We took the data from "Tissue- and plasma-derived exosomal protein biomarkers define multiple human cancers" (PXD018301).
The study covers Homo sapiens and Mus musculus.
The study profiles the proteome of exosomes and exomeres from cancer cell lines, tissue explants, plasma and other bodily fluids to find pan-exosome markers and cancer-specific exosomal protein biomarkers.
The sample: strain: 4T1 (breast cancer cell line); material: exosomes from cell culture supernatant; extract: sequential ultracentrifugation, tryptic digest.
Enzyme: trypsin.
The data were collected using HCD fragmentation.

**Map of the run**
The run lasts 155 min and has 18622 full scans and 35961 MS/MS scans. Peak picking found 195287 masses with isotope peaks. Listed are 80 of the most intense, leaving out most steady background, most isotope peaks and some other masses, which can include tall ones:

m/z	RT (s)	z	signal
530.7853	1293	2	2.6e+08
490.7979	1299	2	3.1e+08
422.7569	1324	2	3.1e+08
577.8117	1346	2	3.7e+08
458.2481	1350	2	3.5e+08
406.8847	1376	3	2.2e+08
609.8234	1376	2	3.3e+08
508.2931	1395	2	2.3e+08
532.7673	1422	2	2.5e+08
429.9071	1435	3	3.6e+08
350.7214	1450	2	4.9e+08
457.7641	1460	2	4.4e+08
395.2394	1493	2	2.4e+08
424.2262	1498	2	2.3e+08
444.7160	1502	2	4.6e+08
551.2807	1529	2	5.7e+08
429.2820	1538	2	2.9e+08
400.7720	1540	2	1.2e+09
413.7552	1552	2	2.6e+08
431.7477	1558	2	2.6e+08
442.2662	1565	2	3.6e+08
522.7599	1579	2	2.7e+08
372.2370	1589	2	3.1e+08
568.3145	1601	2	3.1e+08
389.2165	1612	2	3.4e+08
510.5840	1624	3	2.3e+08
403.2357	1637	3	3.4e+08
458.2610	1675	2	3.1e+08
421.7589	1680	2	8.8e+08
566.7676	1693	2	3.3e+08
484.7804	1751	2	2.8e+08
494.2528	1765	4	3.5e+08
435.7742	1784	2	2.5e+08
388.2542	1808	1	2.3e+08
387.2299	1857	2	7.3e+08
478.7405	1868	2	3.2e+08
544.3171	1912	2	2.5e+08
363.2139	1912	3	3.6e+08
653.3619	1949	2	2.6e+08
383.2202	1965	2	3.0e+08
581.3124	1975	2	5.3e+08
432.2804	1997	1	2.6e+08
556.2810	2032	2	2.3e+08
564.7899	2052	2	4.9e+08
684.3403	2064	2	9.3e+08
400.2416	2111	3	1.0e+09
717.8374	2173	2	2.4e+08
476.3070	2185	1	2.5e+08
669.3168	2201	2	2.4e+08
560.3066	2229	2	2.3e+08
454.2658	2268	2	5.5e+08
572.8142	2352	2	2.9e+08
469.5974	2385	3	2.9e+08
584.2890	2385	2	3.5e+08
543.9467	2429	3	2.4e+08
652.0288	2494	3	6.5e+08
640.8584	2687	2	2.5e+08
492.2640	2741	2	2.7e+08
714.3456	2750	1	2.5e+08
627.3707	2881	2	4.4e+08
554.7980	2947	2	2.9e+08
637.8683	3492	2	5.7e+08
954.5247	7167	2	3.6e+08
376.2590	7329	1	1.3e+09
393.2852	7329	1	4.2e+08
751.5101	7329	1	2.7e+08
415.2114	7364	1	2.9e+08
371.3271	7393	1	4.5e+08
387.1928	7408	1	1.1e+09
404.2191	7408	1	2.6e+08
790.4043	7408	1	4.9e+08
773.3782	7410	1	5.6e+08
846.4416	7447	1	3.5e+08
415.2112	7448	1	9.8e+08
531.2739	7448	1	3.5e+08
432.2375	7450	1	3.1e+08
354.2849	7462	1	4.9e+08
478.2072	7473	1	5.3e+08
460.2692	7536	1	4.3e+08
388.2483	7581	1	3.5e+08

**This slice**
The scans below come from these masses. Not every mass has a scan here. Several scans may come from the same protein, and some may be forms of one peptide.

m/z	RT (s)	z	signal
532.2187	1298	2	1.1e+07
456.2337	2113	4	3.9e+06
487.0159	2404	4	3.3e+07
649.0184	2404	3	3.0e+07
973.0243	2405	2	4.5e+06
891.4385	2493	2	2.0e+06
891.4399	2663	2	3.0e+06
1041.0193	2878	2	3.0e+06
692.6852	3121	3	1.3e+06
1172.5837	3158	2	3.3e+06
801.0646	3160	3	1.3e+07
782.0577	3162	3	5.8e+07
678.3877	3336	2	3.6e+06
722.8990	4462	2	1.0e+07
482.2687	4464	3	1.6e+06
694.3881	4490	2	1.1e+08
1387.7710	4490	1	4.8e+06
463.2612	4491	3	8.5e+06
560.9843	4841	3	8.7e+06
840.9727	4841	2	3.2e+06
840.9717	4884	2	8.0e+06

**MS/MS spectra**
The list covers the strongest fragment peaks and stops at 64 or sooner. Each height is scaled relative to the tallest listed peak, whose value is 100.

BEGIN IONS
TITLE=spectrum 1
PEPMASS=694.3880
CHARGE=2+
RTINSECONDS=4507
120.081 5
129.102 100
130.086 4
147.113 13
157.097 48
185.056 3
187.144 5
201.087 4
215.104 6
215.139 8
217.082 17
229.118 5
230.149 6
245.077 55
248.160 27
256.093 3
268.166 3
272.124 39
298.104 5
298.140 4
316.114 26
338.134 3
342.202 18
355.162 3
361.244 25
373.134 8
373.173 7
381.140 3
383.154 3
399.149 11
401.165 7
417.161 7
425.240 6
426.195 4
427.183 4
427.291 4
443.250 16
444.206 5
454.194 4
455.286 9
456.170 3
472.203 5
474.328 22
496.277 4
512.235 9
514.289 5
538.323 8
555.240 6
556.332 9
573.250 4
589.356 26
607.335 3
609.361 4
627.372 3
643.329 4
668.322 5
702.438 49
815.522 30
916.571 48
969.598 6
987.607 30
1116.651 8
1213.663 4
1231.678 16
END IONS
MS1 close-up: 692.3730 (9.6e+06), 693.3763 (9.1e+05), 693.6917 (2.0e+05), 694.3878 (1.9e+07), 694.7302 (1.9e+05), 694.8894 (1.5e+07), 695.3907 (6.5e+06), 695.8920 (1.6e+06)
Fragment assignments: {"147.113": "y1", "248.160": "y2", "361.244": "y3", "474.328": "y4", "589.356": "y5", "702.438": "y6", "815.522": "y7", "916.571": "y8", "987.607": "y9", "1116.651": "y10", "1231.678": "y11", "157.097": "b2", "272.124": "b3", "401.165": "b4", "472.203": "b5", "573.250": "b6", "130.086": "y1-NH3", "230.149": "y2-H2O", "969.598": "y9-H2O", "1213.663": "y11-H2O", "607.335": "y11-H2O(2+)", "383.154": "b4-H2O", "454.194": "b5-H2O", "555.240": "b6-H2O", "668.322": "b7-H2O", "129.102": "a2", "373.173": "a4", "444.206": "a5", "187.144": "internal-TI-CO", "201.087": "internal-EA", "215.104": "internal-VD", "215.139": "internal-TI", "217.082": "internal-DE-CO", "229.118": "internal-ID", "245.077": "internal-DE", "298.104": "internal-DEA-H2O", "316.114": "internal-DEA", "342.202": "internal-IID", "417.161": "internal-DEAT", "443.250": "internal-TIID", "455.286": "internal-IIDI"}
Assignment: GVDEATIIDILTK
Confidence: 99%

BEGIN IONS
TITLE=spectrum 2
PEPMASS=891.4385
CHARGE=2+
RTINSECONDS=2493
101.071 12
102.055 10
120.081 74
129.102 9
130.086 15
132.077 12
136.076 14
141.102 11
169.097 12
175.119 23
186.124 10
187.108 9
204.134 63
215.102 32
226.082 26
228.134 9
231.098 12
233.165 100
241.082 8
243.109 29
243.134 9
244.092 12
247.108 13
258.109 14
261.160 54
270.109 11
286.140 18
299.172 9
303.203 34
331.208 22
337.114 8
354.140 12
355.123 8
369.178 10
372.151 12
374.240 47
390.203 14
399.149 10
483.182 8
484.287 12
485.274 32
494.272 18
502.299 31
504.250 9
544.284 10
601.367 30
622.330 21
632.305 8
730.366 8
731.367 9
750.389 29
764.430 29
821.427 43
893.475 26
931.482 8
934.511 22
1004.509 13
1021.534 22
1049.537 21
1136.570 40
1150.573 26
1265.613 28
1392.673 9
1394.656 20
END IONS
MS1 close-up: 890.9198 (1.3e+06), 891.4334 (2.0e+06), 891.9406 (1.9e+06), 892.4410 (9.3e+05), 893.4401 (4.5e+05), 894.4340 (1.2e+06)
Fragment assignments: nothing assigned
Assignment: unidentified

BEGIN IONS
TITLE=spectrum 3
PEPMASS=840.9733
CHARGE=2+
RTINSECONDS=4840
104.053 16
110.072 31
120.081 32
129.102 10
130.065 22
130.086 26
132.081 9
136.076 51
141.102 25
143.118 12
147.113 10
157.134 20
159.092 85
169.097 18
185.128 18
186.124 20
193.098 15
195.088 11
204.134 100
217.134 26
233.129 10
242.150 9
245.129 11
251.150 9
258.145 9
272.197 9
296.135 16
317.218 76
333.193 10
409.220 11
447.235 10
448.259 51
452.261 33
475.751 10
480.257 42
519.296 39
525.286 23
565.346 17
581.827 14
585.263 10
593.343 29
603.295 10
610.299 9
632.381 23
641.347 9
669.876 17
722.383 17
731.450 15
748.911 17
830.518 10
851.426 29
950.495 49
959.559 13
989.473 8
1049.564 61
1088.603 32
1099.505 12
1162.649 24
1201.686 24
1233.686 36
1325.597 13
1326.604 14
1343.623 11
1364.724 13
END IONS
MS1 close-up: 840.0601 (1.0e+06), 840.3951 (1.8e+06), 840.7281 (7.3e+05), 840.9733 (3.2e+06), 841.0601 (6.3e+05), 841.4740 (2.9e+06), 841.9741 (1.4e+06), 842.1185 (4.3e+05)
Fragment assignments: nothing assigned
Assignment: not identified

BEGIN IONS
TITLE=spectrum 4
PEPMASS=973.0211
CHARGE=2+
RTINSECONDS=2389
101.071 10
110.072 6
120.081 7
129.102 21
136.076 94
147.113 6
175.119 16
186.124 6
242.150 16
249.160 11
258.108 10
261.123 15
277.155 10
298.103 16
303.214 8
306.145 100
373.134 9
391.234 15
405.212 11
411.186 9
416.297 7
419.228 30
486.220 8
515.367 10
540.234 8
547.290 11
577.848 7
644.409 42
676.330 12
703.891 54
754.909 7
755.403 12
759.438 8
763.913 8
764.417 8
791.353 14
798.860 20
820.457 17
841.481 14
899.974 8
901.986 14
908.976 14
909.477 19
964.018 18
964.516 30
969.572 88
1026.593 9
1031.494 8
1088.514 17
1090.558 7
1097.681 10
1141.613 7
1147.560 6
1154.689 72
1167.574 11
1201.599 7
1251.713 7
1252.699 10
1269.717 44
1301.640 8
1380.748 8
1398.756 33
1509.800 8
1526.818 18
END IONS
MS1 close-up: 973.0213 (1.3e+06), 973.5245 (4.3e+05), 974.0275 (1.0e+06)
Fragment assignments: {"147.113": "y1", "303.214": "y2", "416.297": "y3", "515.367": "y4", "644.409": "y5", "759.438": "y6", "969.572": "y8", "1154.689": "y10", "577.848": "y10(2+)", "1269.717": "y11", "1398.756": "y12", "1526.818": "y13", "763.913": "y13(2+)", "820.457": "y14(2+)", "901.986": "y15(2+)", "306.145": "b3", "419.228": "b4", "547.290": "b5", "676.330": "b6", "791.353": "b7", "1301.640": "b12", "899.974": "b16(2+)", "129.102": "y1-H2O", "1251.713": "y11-H2O", "1252.699": "y11-NH3", "1380.748": "y12-H2O", "1509.800": "y13-NH3", "754.909": "y13-H2O(2+)", "755.403": "y13-NH3(2+)", "391.234": "a4", "964.018": "prec-H2O(2+)", "964.516": "prec-NH3(2+)", "186.124": "internal-GK", "242.150": "internal-LQ", "249.160": "internal-YL-CO", "258.108": "internal-QE", "277.155": "internal-YL", "373.134": "internal-QEN(deam)", "405.212": "internal-YLQ", "486.220": "internal-LQEN(deam)", "101.071": "immonium Q", "136.076": "immonium Y", "764.417": "y13(2+) isotope"}
Assignment: AAYLQEN(deam)GKPLDEVLRK
Confidence: 99%

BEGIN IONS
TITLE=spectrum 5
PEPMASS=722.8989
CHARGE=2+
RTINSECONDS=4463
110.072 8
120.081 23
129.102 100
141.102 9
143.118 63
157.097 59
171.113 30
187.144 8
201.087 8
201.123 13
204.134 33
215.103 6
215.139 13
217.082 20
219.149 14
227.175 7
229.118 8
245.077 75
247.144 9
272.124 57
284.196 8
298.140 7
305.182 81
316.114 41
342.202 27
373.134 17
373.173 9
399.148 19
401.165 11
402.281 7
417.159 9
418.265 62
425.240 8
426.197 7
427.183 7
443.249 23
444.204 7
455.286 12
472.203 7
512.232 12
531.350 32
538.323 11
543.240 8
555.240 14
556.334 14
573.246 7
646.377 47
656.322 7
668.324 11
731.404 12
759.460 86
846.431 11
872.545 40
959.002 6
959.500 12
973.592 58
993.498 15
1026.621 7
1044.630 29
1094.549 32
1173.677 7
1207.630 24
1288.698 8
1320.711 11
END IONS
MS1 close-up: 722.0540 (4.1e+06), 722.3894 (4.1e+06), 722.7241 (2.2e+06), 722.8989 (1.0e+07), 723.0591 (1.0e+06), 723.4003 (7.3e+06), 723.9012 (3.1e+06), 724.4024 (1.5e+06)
Fragment assignments: nothing assigned
Assignment: none found

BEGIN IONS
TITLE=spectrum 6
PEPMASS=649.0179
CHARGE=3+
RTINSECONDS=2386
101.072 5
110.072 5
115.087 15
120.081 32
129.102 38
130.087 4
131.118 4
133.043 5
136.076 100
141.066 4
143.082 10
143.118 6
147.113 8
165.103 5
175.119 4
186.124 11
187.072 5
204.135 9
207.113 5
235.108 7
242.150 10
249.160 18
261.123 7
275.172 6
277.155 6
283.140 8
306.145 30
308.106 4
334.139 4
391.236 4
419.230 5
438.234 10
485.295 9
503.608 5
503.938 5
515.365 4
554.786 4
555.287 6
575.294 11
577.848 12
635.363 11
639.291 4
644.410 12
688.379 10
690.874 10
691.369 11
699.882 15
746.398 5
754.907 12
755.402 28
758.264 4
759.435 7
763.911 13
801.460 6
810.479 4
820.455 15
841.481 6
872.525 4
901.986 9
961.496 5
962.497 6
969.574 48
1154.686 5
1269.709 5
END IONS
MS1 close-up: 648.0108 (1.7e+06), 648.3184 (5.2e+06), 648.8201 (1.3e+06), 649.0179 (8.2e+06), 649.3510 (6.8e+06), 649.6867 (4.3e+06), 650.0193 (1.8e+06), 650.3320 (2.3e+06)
Same neutral mass as scan 4, in a different charge state and at about the same time. Recurring here: that scan's y6, y8, y10, y10(2+), y11, y13(2+), y14(2+) and y15(2+).
Fragment assignments: {"147.113": "y1", "515.365": "y4", "644.410": "y5", "759.435": "y6", "872.525": "y7", "969.574": "y8", "485.295": "y8(2+)", "1154.686": "y10", "577.848": "y10(2+)", "1269.709": "y11", "635.363": "y11(2+)", "699.882": "y12(2+)", "763.911": "y13(2+)", "820.455": "y14(2+)", "901.986": "y15(2+)", "143.082": "b2", "306.145": "b3", "419.230": "b4", "129.102": "y1-H2O", "130.087": "y1-NH3", "690.874": "y12-H2O(2+)", "691.369": "y12-NH3(2+)", "754.907": "y13-H2O(2+)", "755.402": "y13-NH3(2+)", "115.087": "a2", "391.236": "a4", "186.124": "internal-GK", "207.113": "internal-AY-CO", "235.108": "internal-AY", "242.150": "internal-LQ", "249.160": "internal-YL-CO", "277.155": "internal-YL", "101.072": "immonium Q", "136.076": "immonium Y"}
Assignment: AAYLQEN(deam)GKPLDEVLRK
Confidence: 99%

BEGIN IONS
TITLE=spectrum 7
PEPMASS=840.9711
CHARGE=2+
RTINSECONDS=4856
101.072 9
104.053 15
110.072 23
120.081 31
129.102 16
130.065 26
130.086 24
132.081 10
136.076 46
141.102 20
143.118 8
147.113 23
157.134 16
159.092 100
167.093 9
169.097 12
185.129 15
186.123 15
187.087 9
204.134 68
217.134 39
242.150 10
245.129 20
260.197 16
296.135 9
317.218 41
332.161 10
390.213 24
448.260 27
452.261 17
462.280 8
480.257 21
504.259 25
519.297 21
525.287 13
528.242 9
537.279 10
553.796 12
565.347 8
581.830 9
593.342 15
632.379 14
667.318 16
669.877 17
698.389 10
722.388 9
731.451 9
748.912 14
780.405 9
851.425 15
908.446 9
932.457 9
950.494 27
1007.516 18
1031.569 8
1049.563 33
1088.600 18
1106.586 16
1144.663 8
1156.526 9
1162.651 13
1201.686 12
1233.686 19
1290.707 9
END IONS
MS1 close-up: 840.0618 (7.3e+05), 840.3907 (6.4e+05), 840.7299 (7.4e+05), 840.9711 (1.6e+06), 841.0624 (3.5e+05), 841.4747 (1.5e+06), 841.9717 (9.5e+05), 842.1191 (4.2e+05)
Fragment assignments: {"147.113": "y1", "260.197": "y2", "448.260": "y3", "519.297": "y4", "632.379": "y5", "731.451": "y6", "1088.600": "y9", "1201.686": "y10", "669.877": "y11(2+)", "698.389": "y12(2+)", "748.912": "y13(2+)", "185.129": "b2", "480.257": "b5", "593.342": "b6", "722.388": "b7", "851.425": "b8", "950.494": "b9", "1049.563": "b10", "525.287": "b10(2+)", "1162.651": "b11", "581.830": "b11(2+)", "1233.686": "b12", "129.102": "y1-H2O", "130.086": "y1-NH3", "157.134": "a2", "452.261": "a5", "565.347": "a6", "296.135": "internal-TGH", "104.053": "immonium M", "110.072": "immonium H"}
Assignment: ALTGHLEEVVLAM(cam)LK
Confidence: 65%
Other candidates: ALTGHLEEVVLAMLK(cam), 5%
Positional isomers that this scan does not fully resolve.

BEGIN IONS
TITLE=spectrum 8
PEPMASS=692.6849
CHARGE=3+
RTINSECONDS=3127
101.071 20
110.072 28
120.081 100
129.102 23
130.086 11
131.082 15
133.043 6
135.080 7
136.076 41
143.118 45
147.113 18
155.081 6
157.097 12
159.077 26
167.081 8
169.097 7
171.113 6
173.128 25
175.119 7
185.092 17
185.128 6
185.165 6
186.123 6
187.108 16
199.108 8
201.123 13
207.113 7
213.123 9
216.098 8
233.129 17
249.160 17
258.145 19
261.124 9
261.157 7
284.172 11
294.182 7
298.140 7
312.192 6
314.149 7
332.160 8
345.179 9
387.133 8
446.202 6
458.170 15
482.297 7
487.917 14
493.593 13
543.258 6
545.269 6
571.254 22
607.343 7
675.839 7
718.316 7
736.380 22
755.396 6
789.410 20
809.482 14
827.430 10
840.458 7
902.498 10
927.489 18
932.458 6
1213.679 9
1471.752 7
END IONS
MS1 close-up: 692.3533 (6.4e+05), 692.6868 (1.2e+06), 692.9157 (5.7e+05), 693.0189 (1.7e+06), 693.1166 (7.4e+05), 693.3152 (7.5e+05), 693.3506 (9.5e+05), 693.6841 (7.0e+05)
Fragment assignments: {"147.113": "y1", "284.172": "y2", "840.458": "y8", "927.489": "y9", "1471.752": "y14", "736.380": "y14(2+)", "159.077": "b2", "258.145": "b3", "345.179": "b4", "129.102": "y1-H2O", "130.086": "y1-NH3", "131.082": "a2", "314.149": "internal-PSF-H2O", "332.160": "internal-PSF", "446.202": "internal-PSFN", "545.269": "internal-PSFNV", "110.072": "immonium H", "120.081": "immonium F", "136.076": "immonium Y"}
Assignment: SAVSPYPSFNVSSDVAALHK
Confidence: 90%

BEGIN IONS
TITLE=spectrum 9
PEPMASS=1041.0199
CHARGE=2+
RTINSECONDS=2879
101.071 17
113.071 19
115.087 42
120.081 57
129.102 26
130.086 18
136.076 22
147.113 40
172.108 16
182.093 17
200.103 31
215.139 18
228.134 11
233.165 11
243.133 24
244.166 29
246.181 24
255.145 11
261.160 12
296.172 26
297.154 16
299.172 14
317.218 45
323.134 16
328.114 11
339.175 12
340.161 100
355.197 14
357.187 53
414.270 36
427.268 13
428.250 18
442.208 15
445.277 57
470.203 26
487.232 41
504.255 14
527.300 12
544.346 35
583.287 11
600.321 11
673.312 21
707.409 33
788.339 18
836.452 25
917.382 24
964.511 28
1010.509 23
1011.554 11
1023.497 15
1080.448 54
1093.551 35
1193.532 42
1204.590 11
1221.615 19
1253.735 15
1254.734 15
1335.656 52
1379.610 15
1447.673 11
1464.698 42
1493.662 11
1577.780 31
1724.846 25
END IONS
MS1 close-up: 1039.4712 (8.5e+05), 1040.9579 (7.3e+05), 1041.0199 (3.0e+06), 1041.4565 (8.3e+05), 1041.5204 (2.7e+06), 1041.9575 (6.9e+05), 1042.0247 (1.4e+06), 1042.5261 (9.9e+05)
Fragment assignments: {"147.113": "y1", "246.181": "y2", "317.218": "y3", "445.277": "y4", "544.346": "y5", "707.409": "y6", "836.452": "y7", "964.511": "y8", "1093.551": "y9", "1221.615": "y10", "1335.656": "y11", "1464.698": "y12", "1577.780": "y13", "1724.846": "y14", "357.187": "b3", "504.255": "b4", "129.102": "y1-H2O", "130.086": "y1-NH3", "427.268": "y4-H2O", "428.250": "y4-NH3", "1204.590": "y10-NH3", "1447.673": "y12-NH3", "339.175": "b3-H2O", "340.161": "b3-NH3", "487.232": "b4-NH3", "172.108": "internal-QA-CO", "200.103": "internal-QA", "215.139": "internal-LE-CO", "228.134": "internal-VQ", "233.165": "internal-FL-CO", "243.133": "internal-LE", "261.160": "internal-FL", "299.172": "internal-VQA", "101.071": "immonium Q", "120.081": "immonium F", "136.076": "immonium Y"}
Assignment: EARFLENQEQEYVQAVK
Confidence: 99%

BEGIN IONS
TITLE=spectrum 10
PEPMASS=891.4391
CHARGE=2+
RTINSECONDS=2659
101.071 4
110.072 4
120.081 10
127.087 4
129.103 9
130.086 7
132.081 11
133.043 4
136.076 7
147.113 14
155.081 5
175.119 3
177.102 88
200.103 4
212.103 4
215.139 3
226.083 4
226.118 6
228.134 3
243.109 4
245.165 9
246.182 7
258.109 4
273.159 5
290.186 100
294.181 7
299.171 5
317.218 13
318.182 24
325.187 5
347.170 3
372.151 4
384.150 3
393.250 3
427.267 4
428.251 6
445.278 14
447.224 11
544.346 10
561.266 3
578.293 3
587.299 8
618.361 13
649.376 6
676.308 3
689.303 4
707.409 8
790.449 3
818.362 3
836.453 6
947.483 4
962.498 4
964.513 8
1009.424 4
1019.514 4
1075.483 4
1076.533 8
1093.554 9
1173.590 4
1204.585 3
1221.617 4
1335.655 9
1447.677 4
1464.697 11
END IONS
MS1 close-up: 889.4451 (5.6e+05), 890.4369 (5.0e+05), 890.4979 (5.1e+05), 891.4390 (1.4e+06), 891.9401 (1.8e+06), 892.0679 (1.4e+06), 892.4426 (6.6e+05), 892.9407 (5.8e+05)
Against scan 9, the neutral mass is about 299.16 Da lighter. Shared peaks include that scan's y5, y6, y7, y8, y9, y10, y11 and y12.
Fragment assignments: {"147.113": "y1", "246.182": "y2", "317.218": "y3", "445.278": "y4", "544.346": "y5", "707.409": "y6", "836.453": "y7", "964.513": "y8", "1093.554": "y9", "1221.617": "y10", "1335.655": "y11", "1464.697": "y12", "318.182": "b2", "447.224": "b3", "561.266": "b4", "818.362": "b6", "129.103": "y1-H2O", "130.086": "y1-NH3", "427.267": "y4-H2O", "428.251": "y4-NH3", "947.483": "y8-NH3", "1076.533": "y9-NH3", "1204.585": "y10-NH3", "177.102": "a1", "290.186": "a2", "200.103": "internal-QA", "228.134": "internal-VQ", "243.109": "internal-NQ", "258.109": "internal-QE", "299.171": "internal-VQA", "372.151": "internal-ENQ", "101.071": "immonium Q", "120.081": "immonium F", "136.076": "immonium Y"}
Assignment: (cam)-FLENQEQEYVQAVK
Confidence: 65%

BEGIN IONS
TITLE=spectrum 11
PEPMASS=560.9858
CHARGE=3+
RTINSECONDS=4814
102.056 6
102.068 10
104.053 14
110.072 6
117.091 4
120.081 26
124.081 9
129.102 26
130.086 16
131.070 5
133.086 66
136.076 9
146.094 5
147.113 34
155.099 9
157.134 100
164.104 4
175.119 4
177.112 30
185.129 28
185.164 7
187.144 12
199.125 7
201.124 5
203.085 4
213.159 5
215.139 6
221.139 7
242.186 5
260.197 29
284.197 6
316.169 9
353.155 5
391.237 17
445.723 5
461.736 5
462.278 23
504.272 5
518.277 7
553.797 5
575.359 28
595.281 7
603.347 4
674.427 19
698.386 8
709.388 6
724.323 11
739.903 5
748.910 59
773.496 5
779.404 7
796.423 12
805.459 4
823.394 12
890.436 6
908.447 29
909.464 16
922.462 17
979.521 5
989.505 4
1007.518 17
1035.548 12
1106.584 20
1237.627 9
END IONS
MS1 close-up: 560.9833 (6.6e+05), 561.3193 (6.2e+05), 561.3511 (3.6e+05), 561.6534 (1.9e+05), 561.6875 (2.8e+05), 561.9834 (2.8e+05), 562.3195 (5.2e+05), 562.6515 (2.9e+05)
Fragment assignments: {"147.113": "y1", "260.197": "y2", "391.237": "y3", "462.278": "y4", "575.359": "y5", "674.427": "y6", "773.496": "y7", "698.386": "y12(2+)", "748.910": "y13(2+)", "805.459": "y14(2+)", "185.129": "b2", "779.404": "b7", "908.447": "b8", "1007.518": "b9", "1106.584": "b10", "553.797": "b10(2+)", "129.102": "y1-H2O", "130.086": "y1-NH3", "242.186": "y2-H2O", "739.903": "y13-H2O(2+)", "890.436": "b8-H2O", "445.723": "b8-H2O(2+)", "989.505": "b9-H2O", "157.134": "a2", "979.521": "a9", "185.164": "internal-VL-CO", "187.144": "internal-LT-CO", "203.085": "internal-AM", "213.159": "internal-VL", "215.139": "internal-LT", "284.197": "internal-VLA", "316.169": "internal-LAM", "353.155": "internal-TGH(cam)", "102.056": "immonium E", "104.053": "immonium M", "110.072": "immonium H"}
Assignment: ALTGH(cam)LEEVVLAMLK
Confidence: 50%
Other candidates: ALTGHLE(cam)EVVLAMLK, 20%
Positional isomers that this scan does not fully resolve.

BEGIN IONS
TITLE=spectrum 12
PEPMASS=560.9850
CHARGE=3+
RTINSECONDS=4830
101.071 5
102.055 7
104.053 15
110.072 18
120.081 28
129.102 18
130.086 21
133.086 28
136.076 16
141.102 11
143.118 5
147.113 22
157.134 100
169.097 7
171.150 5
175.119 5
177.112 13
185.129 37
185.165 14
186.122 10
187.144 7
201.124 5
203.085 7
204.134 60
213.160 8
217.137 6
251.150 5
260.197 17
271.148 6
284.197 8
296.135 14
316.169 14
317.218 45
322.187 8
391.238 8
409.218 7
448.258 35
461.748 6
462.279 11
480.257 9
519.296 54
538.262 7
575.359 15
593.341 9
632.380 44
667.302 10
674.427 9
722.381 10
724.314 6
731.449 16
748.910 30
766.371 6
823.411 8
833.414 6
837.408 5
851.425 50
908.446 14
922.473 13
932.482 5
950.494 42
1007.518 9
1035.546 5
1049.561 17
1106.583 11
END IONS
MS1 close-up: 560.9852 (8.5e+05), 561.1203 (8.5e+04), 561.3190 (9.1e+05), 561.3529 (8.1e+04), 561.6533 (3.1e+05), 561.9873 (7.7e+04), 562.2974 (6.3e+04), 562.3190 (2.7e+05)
Fragment assignments: {"147.113": "y1", "260.197": "y2", "448.258": "y3", "519.296": "y4", "632.380": "y5", "731.449": "y6", "748.910": "y13(2+)", "185.129": "b2", "480.257": "b5", "593.341": "b6", "722.381": "b7", "851.425": "b8", "950.494": "b9", "1049.561": "b10", "129.102": "y1-H2O", "130.086": "y1-NH3", "833.414": "b8-H2O", "932.482": "b9-H2O", "157.134": "a2", "185.165": "internal-VL-CO", "213.160": "internal-VL", "251.150": "internal-HL", "284.197": "internal-VLA", "296.135": "internal-TGH", "409.218": "internal-LTGH", "102.055": "immonium E", "104.053": "immonium M", "110.072": "immonium H"}
Assignment: ALTGHLEEVVLAM(cam)LK
Confidence: 70%

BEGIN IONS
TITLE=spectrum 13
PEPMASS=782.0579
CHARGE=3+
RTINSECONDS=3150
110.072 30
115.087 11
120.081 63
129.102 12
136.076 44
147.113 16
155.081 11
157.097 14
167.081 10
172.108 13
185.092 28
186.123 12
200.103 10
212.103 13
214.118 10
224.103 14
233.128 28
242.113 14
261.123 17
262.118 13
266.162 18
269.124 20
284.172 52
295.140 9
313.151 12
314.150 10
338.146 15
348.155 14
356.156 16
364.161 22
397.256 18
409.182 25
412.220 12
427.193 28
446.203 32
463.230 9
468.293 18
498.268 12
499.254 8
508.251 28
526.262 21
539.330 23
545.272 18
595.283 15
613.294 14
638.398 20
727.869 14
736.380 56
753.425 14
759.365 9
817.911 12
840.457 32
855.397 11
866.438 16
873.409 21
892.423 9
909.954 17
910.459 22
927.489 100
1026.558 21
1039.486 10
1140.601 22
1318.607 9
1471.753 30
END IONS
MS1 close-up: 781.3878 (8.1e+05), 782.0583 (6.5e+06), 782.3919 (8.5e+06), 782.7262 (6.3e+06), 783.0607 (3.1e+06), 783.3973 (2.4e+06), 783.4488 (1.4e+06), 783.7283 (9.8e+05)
Relative to scan 8, the neutral mass is about 268.12 Da heavier. Recurring here: that scan's y1, y2, y8, y9, y14 and y14(2+). Moved by the same mass: scan 8's b2 to 427.193 (b6 here), b3 to 526.262 (b7 here), b4 to 613.294 (b8 here).
Fragment assignments: {"147.113": "y1", "284.172": "y2", "397.256": "y3", "468.293": "y4", "539.330": "y5", "638.398": "y6", "753.425": "y7", "840.457": "y8", "927.489": "y9", "1026.558": "y10", "1140.601": "y11", "1471.753": "y14", "736.380": "y14(2+)", "817.911": "y15(2+)", "866.438": "y16(2+)", "909.954": "y17(2+)", "212.103": "b3", "269.124": "b4", "356.156": "b5", "427.193": "b6", "526.262": "b7", "613.294": "b8", "873.409": "b10", "1318.607": "b14", "129.102": "y1-H2O", "266.162": "y2-H2O", "412.220": "y8-NH3(2+)", "910.459": "y9-NH3", "727.869": "y14-NH3(2+)", "338.146": "b5-H2O", "409.182": "b6-H2O", "508.251": "b7-H2O", "595.283": "b8-H2O", "855.397": "b10-H2O", "1039.486": "b12-H2O", "498.268": "a7", "155.081": "internal-GP", "157.097": "internal-SP-CO", "167.081": "internal-SP-H2O", "185.092": "internal-SP", "186.123": "internal-NV-CO", "214.118": "internal-NV", "224.103": "internal-PGS-H2O", "233.128": "internal-PY-CO", "242.113": "internal-PGS", "261.123": "internal-PY", "262.118": "internal-FN", "313.151": "internal-PGSA", "348.155": "internal-SPY", "446.203": "internal-PSFN", "499.254": "internal-PGSAVS", "545.272": "internal-PSFNV", "110.072": "immonium H", "120.081": "immonium F", "136.076": "immonium Y"}
Assignment: GGPGSAVSPYPSFNVSSDVAALHK
Confidence: 99%

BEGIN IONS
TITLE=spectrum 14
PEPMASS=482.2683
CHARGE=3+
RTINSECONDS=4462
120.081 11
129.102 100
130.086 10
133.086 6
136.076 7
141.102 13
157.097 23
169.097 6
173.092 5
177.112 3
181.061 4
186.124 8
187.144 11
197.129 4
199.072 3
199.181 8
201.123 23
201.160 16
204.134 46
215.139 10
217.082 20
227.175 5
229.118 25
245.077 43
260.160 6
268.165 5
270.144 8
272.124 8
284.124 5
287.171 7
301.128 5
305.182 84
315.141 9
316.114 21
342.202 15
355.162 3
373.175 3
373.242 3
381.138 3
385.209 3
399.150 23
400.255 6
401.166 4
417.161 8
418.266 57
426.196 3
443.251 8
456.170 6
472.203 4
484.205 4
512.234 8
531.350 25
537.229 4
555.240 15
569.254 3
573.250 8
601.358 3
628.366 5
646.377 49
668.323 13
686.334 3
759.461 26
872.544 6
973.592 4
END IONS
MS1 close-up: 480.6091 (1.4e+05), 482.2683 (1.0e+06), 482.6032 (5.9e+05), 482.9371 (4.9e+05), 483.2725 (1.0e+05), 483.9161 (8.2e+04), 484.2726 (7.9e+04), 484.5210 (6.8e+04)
Fragment assignments: nothing assigned
Assignment: none found

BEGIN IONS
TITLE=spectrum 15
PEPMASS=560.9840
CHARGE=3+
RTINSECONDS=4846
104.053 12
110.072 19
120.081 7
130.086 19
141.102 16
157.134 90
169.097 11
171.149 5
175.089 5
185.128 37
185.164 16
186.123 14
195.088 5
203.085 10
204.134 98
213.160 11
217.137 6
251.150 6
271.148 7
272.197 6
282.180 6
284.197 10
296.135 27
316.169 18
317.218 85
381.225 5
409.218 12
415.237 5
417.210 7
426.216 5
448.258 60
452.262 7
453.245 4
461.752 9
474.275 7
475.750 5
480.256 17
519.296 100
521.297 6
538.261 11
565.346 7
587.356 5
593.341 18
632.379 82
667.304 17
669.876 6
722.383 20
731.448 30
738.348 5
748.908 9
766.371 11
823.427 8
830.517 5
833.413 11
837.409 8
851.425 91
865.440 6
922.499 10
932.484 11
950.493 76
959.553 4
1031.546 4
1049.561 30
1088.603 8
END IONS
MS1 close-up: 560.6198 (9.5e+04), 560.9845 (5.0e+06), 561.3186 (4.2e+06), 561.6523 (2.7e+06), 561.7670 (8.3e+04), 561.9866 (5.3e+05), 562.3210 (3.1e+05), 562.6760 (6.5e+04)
Fragment assignments: nothing assigned
Assignment: no reliable match

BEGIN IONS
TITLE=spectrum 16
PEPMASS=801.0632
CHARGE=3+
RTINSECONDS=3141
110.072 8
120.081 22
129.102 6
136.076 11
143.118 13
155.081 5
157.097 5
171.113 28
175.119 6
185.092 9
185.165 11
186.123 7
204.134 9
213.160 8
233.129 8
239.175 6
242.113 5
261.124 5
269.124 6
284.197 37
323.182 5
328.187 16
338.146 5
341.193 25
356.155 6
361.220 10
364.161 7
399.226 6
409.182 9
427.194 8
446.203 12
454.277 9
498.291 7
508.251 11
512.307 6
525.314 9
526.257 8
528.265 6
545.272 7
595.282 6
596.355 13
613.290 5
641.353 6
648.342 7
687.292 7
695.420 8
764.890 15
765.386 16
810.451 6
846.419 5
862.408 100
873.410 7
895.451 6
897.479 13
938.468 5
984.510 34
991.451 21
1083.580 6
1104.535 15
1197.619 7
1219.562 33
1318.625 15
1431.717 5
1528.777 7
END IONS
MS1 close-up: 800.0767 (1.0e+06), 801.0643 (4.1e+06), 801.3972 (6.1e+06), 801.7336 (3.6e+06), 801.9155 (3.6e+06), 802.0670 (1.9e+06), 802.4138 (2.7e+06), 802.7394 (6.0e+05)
Compared with scan 13, this peptide measures about 57.02 Da heavier. Recurring here: scan 13's b4, b5, b6, b7, b8 and b10. Shifted by that mass: scan 13's y2 to 341.193, y3 to 454.277, y4 to 525.314, y5 to 596.355, y6 to 695.420.
Fragment assignments: {"341.193": "y2", "454.277": "y3", "525.314": "y4", "596.355": "y5", "695.420": "y6", "810.451": "y7", "897.479": "y8", "984.510": "y9", "1083.580": "y10", "1197.619": "y11", "1431.717": "y13", "1528.777": "y14", "764.890": "y14(2+)", "846.419": "y15(2+)", "938.468": "y17(2+)", "269.124": "b4", "356.155": "b5", "427.194": "b6", "526.257": "b7", "613.290": "b8", "873.410": "b10", "129.102": "y1-H2O", "323.182": "y2-H2O", "338.146": "b5-H2O", "409.182": "b6-H2O", "508.251": "b7-H2O", "595.282": "b8-H2O", "242.113": "internal-PGS", "446.203": "internal-PSFN", "545.272": "internal-PSFNV", "110.072": "immonium H", "120.081": "immonium F", "136.076": "immonium Y", "765.386": "y14(2+) isotope"}
Assignment: GGPGSAVSPYPSFNVSSDVAALH(cam)K
Confidence: 50%
Other candidates: GGPGSAVSPYPSFNVSSDVAALHK(cam), 25%
Positional isomers that this scan does not fully resolve.

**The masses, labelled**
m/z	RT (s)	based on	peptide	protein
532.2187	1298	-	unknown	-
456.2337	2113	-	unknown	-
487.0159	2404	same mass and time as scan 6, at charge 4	AAYLQEN(deam)GKPLDEVLRK	Anxa1
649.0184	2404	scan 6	AAYLQEN(deam)GKPLDEVLRK	Anxa1
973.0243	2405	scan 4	AAYLQEN(deam)GKPLDEVLRK	Anxa1
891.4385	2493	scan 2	unknown	-
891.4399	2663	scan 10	(cam)-FLENQEQEYVQAVK (uncertain)	Anxa1, if the peptide is right
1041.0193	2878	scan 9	EARFLENQEQEYVQAVK	Anxa1 (or a close relative)
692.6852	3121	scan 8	SAVSPYPSFNVSSDVAALHK	Anxa1
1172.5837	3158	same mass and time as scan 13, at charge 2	GGPGSAVSPYPSFNVSSDVAALHK	Anxa1
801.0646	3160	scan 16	GGPGSAVSPYPSFNVSSDVAALH(cam)K (uncertain)	Anxa1, if the peptide is right
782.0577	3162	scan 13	GGPGSAVSPYPSFNVSSDVAALHK	Anxa1
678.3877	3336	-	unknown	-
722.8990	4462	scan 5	unknown	-
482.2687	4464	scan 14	unknown	-
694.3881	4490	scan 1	GVDEATIIDILTK	Anxa1
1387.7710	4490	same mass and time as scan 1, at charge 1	GVDEATIIDILTK	Anxa1
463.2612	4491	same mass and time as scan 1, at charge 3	GVDEATIIDILTK	Anxa1
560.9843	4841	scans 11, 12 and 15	ALTGHLEEVVLAM(cam)LK (uncertain)	Anxa1, if the peptide is right
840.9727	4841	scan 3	unknown	-
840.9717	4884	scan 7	ALTGHLEEVVLAM(cam)LK (uncertain)	Anxa1, if the peptide is right

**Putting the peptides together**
- Scans 1, 4, 6, 8, 9 and 13: 5 peptides of Annexin A1 (Anxa1, P10107). These scans cover residues 10-26, 30-53, 59-71 and 82-98 of its 346 residues. 1 of the peptides could also come from a close relative. Scans 7, 10, 11, 12 and 16 may belong here too.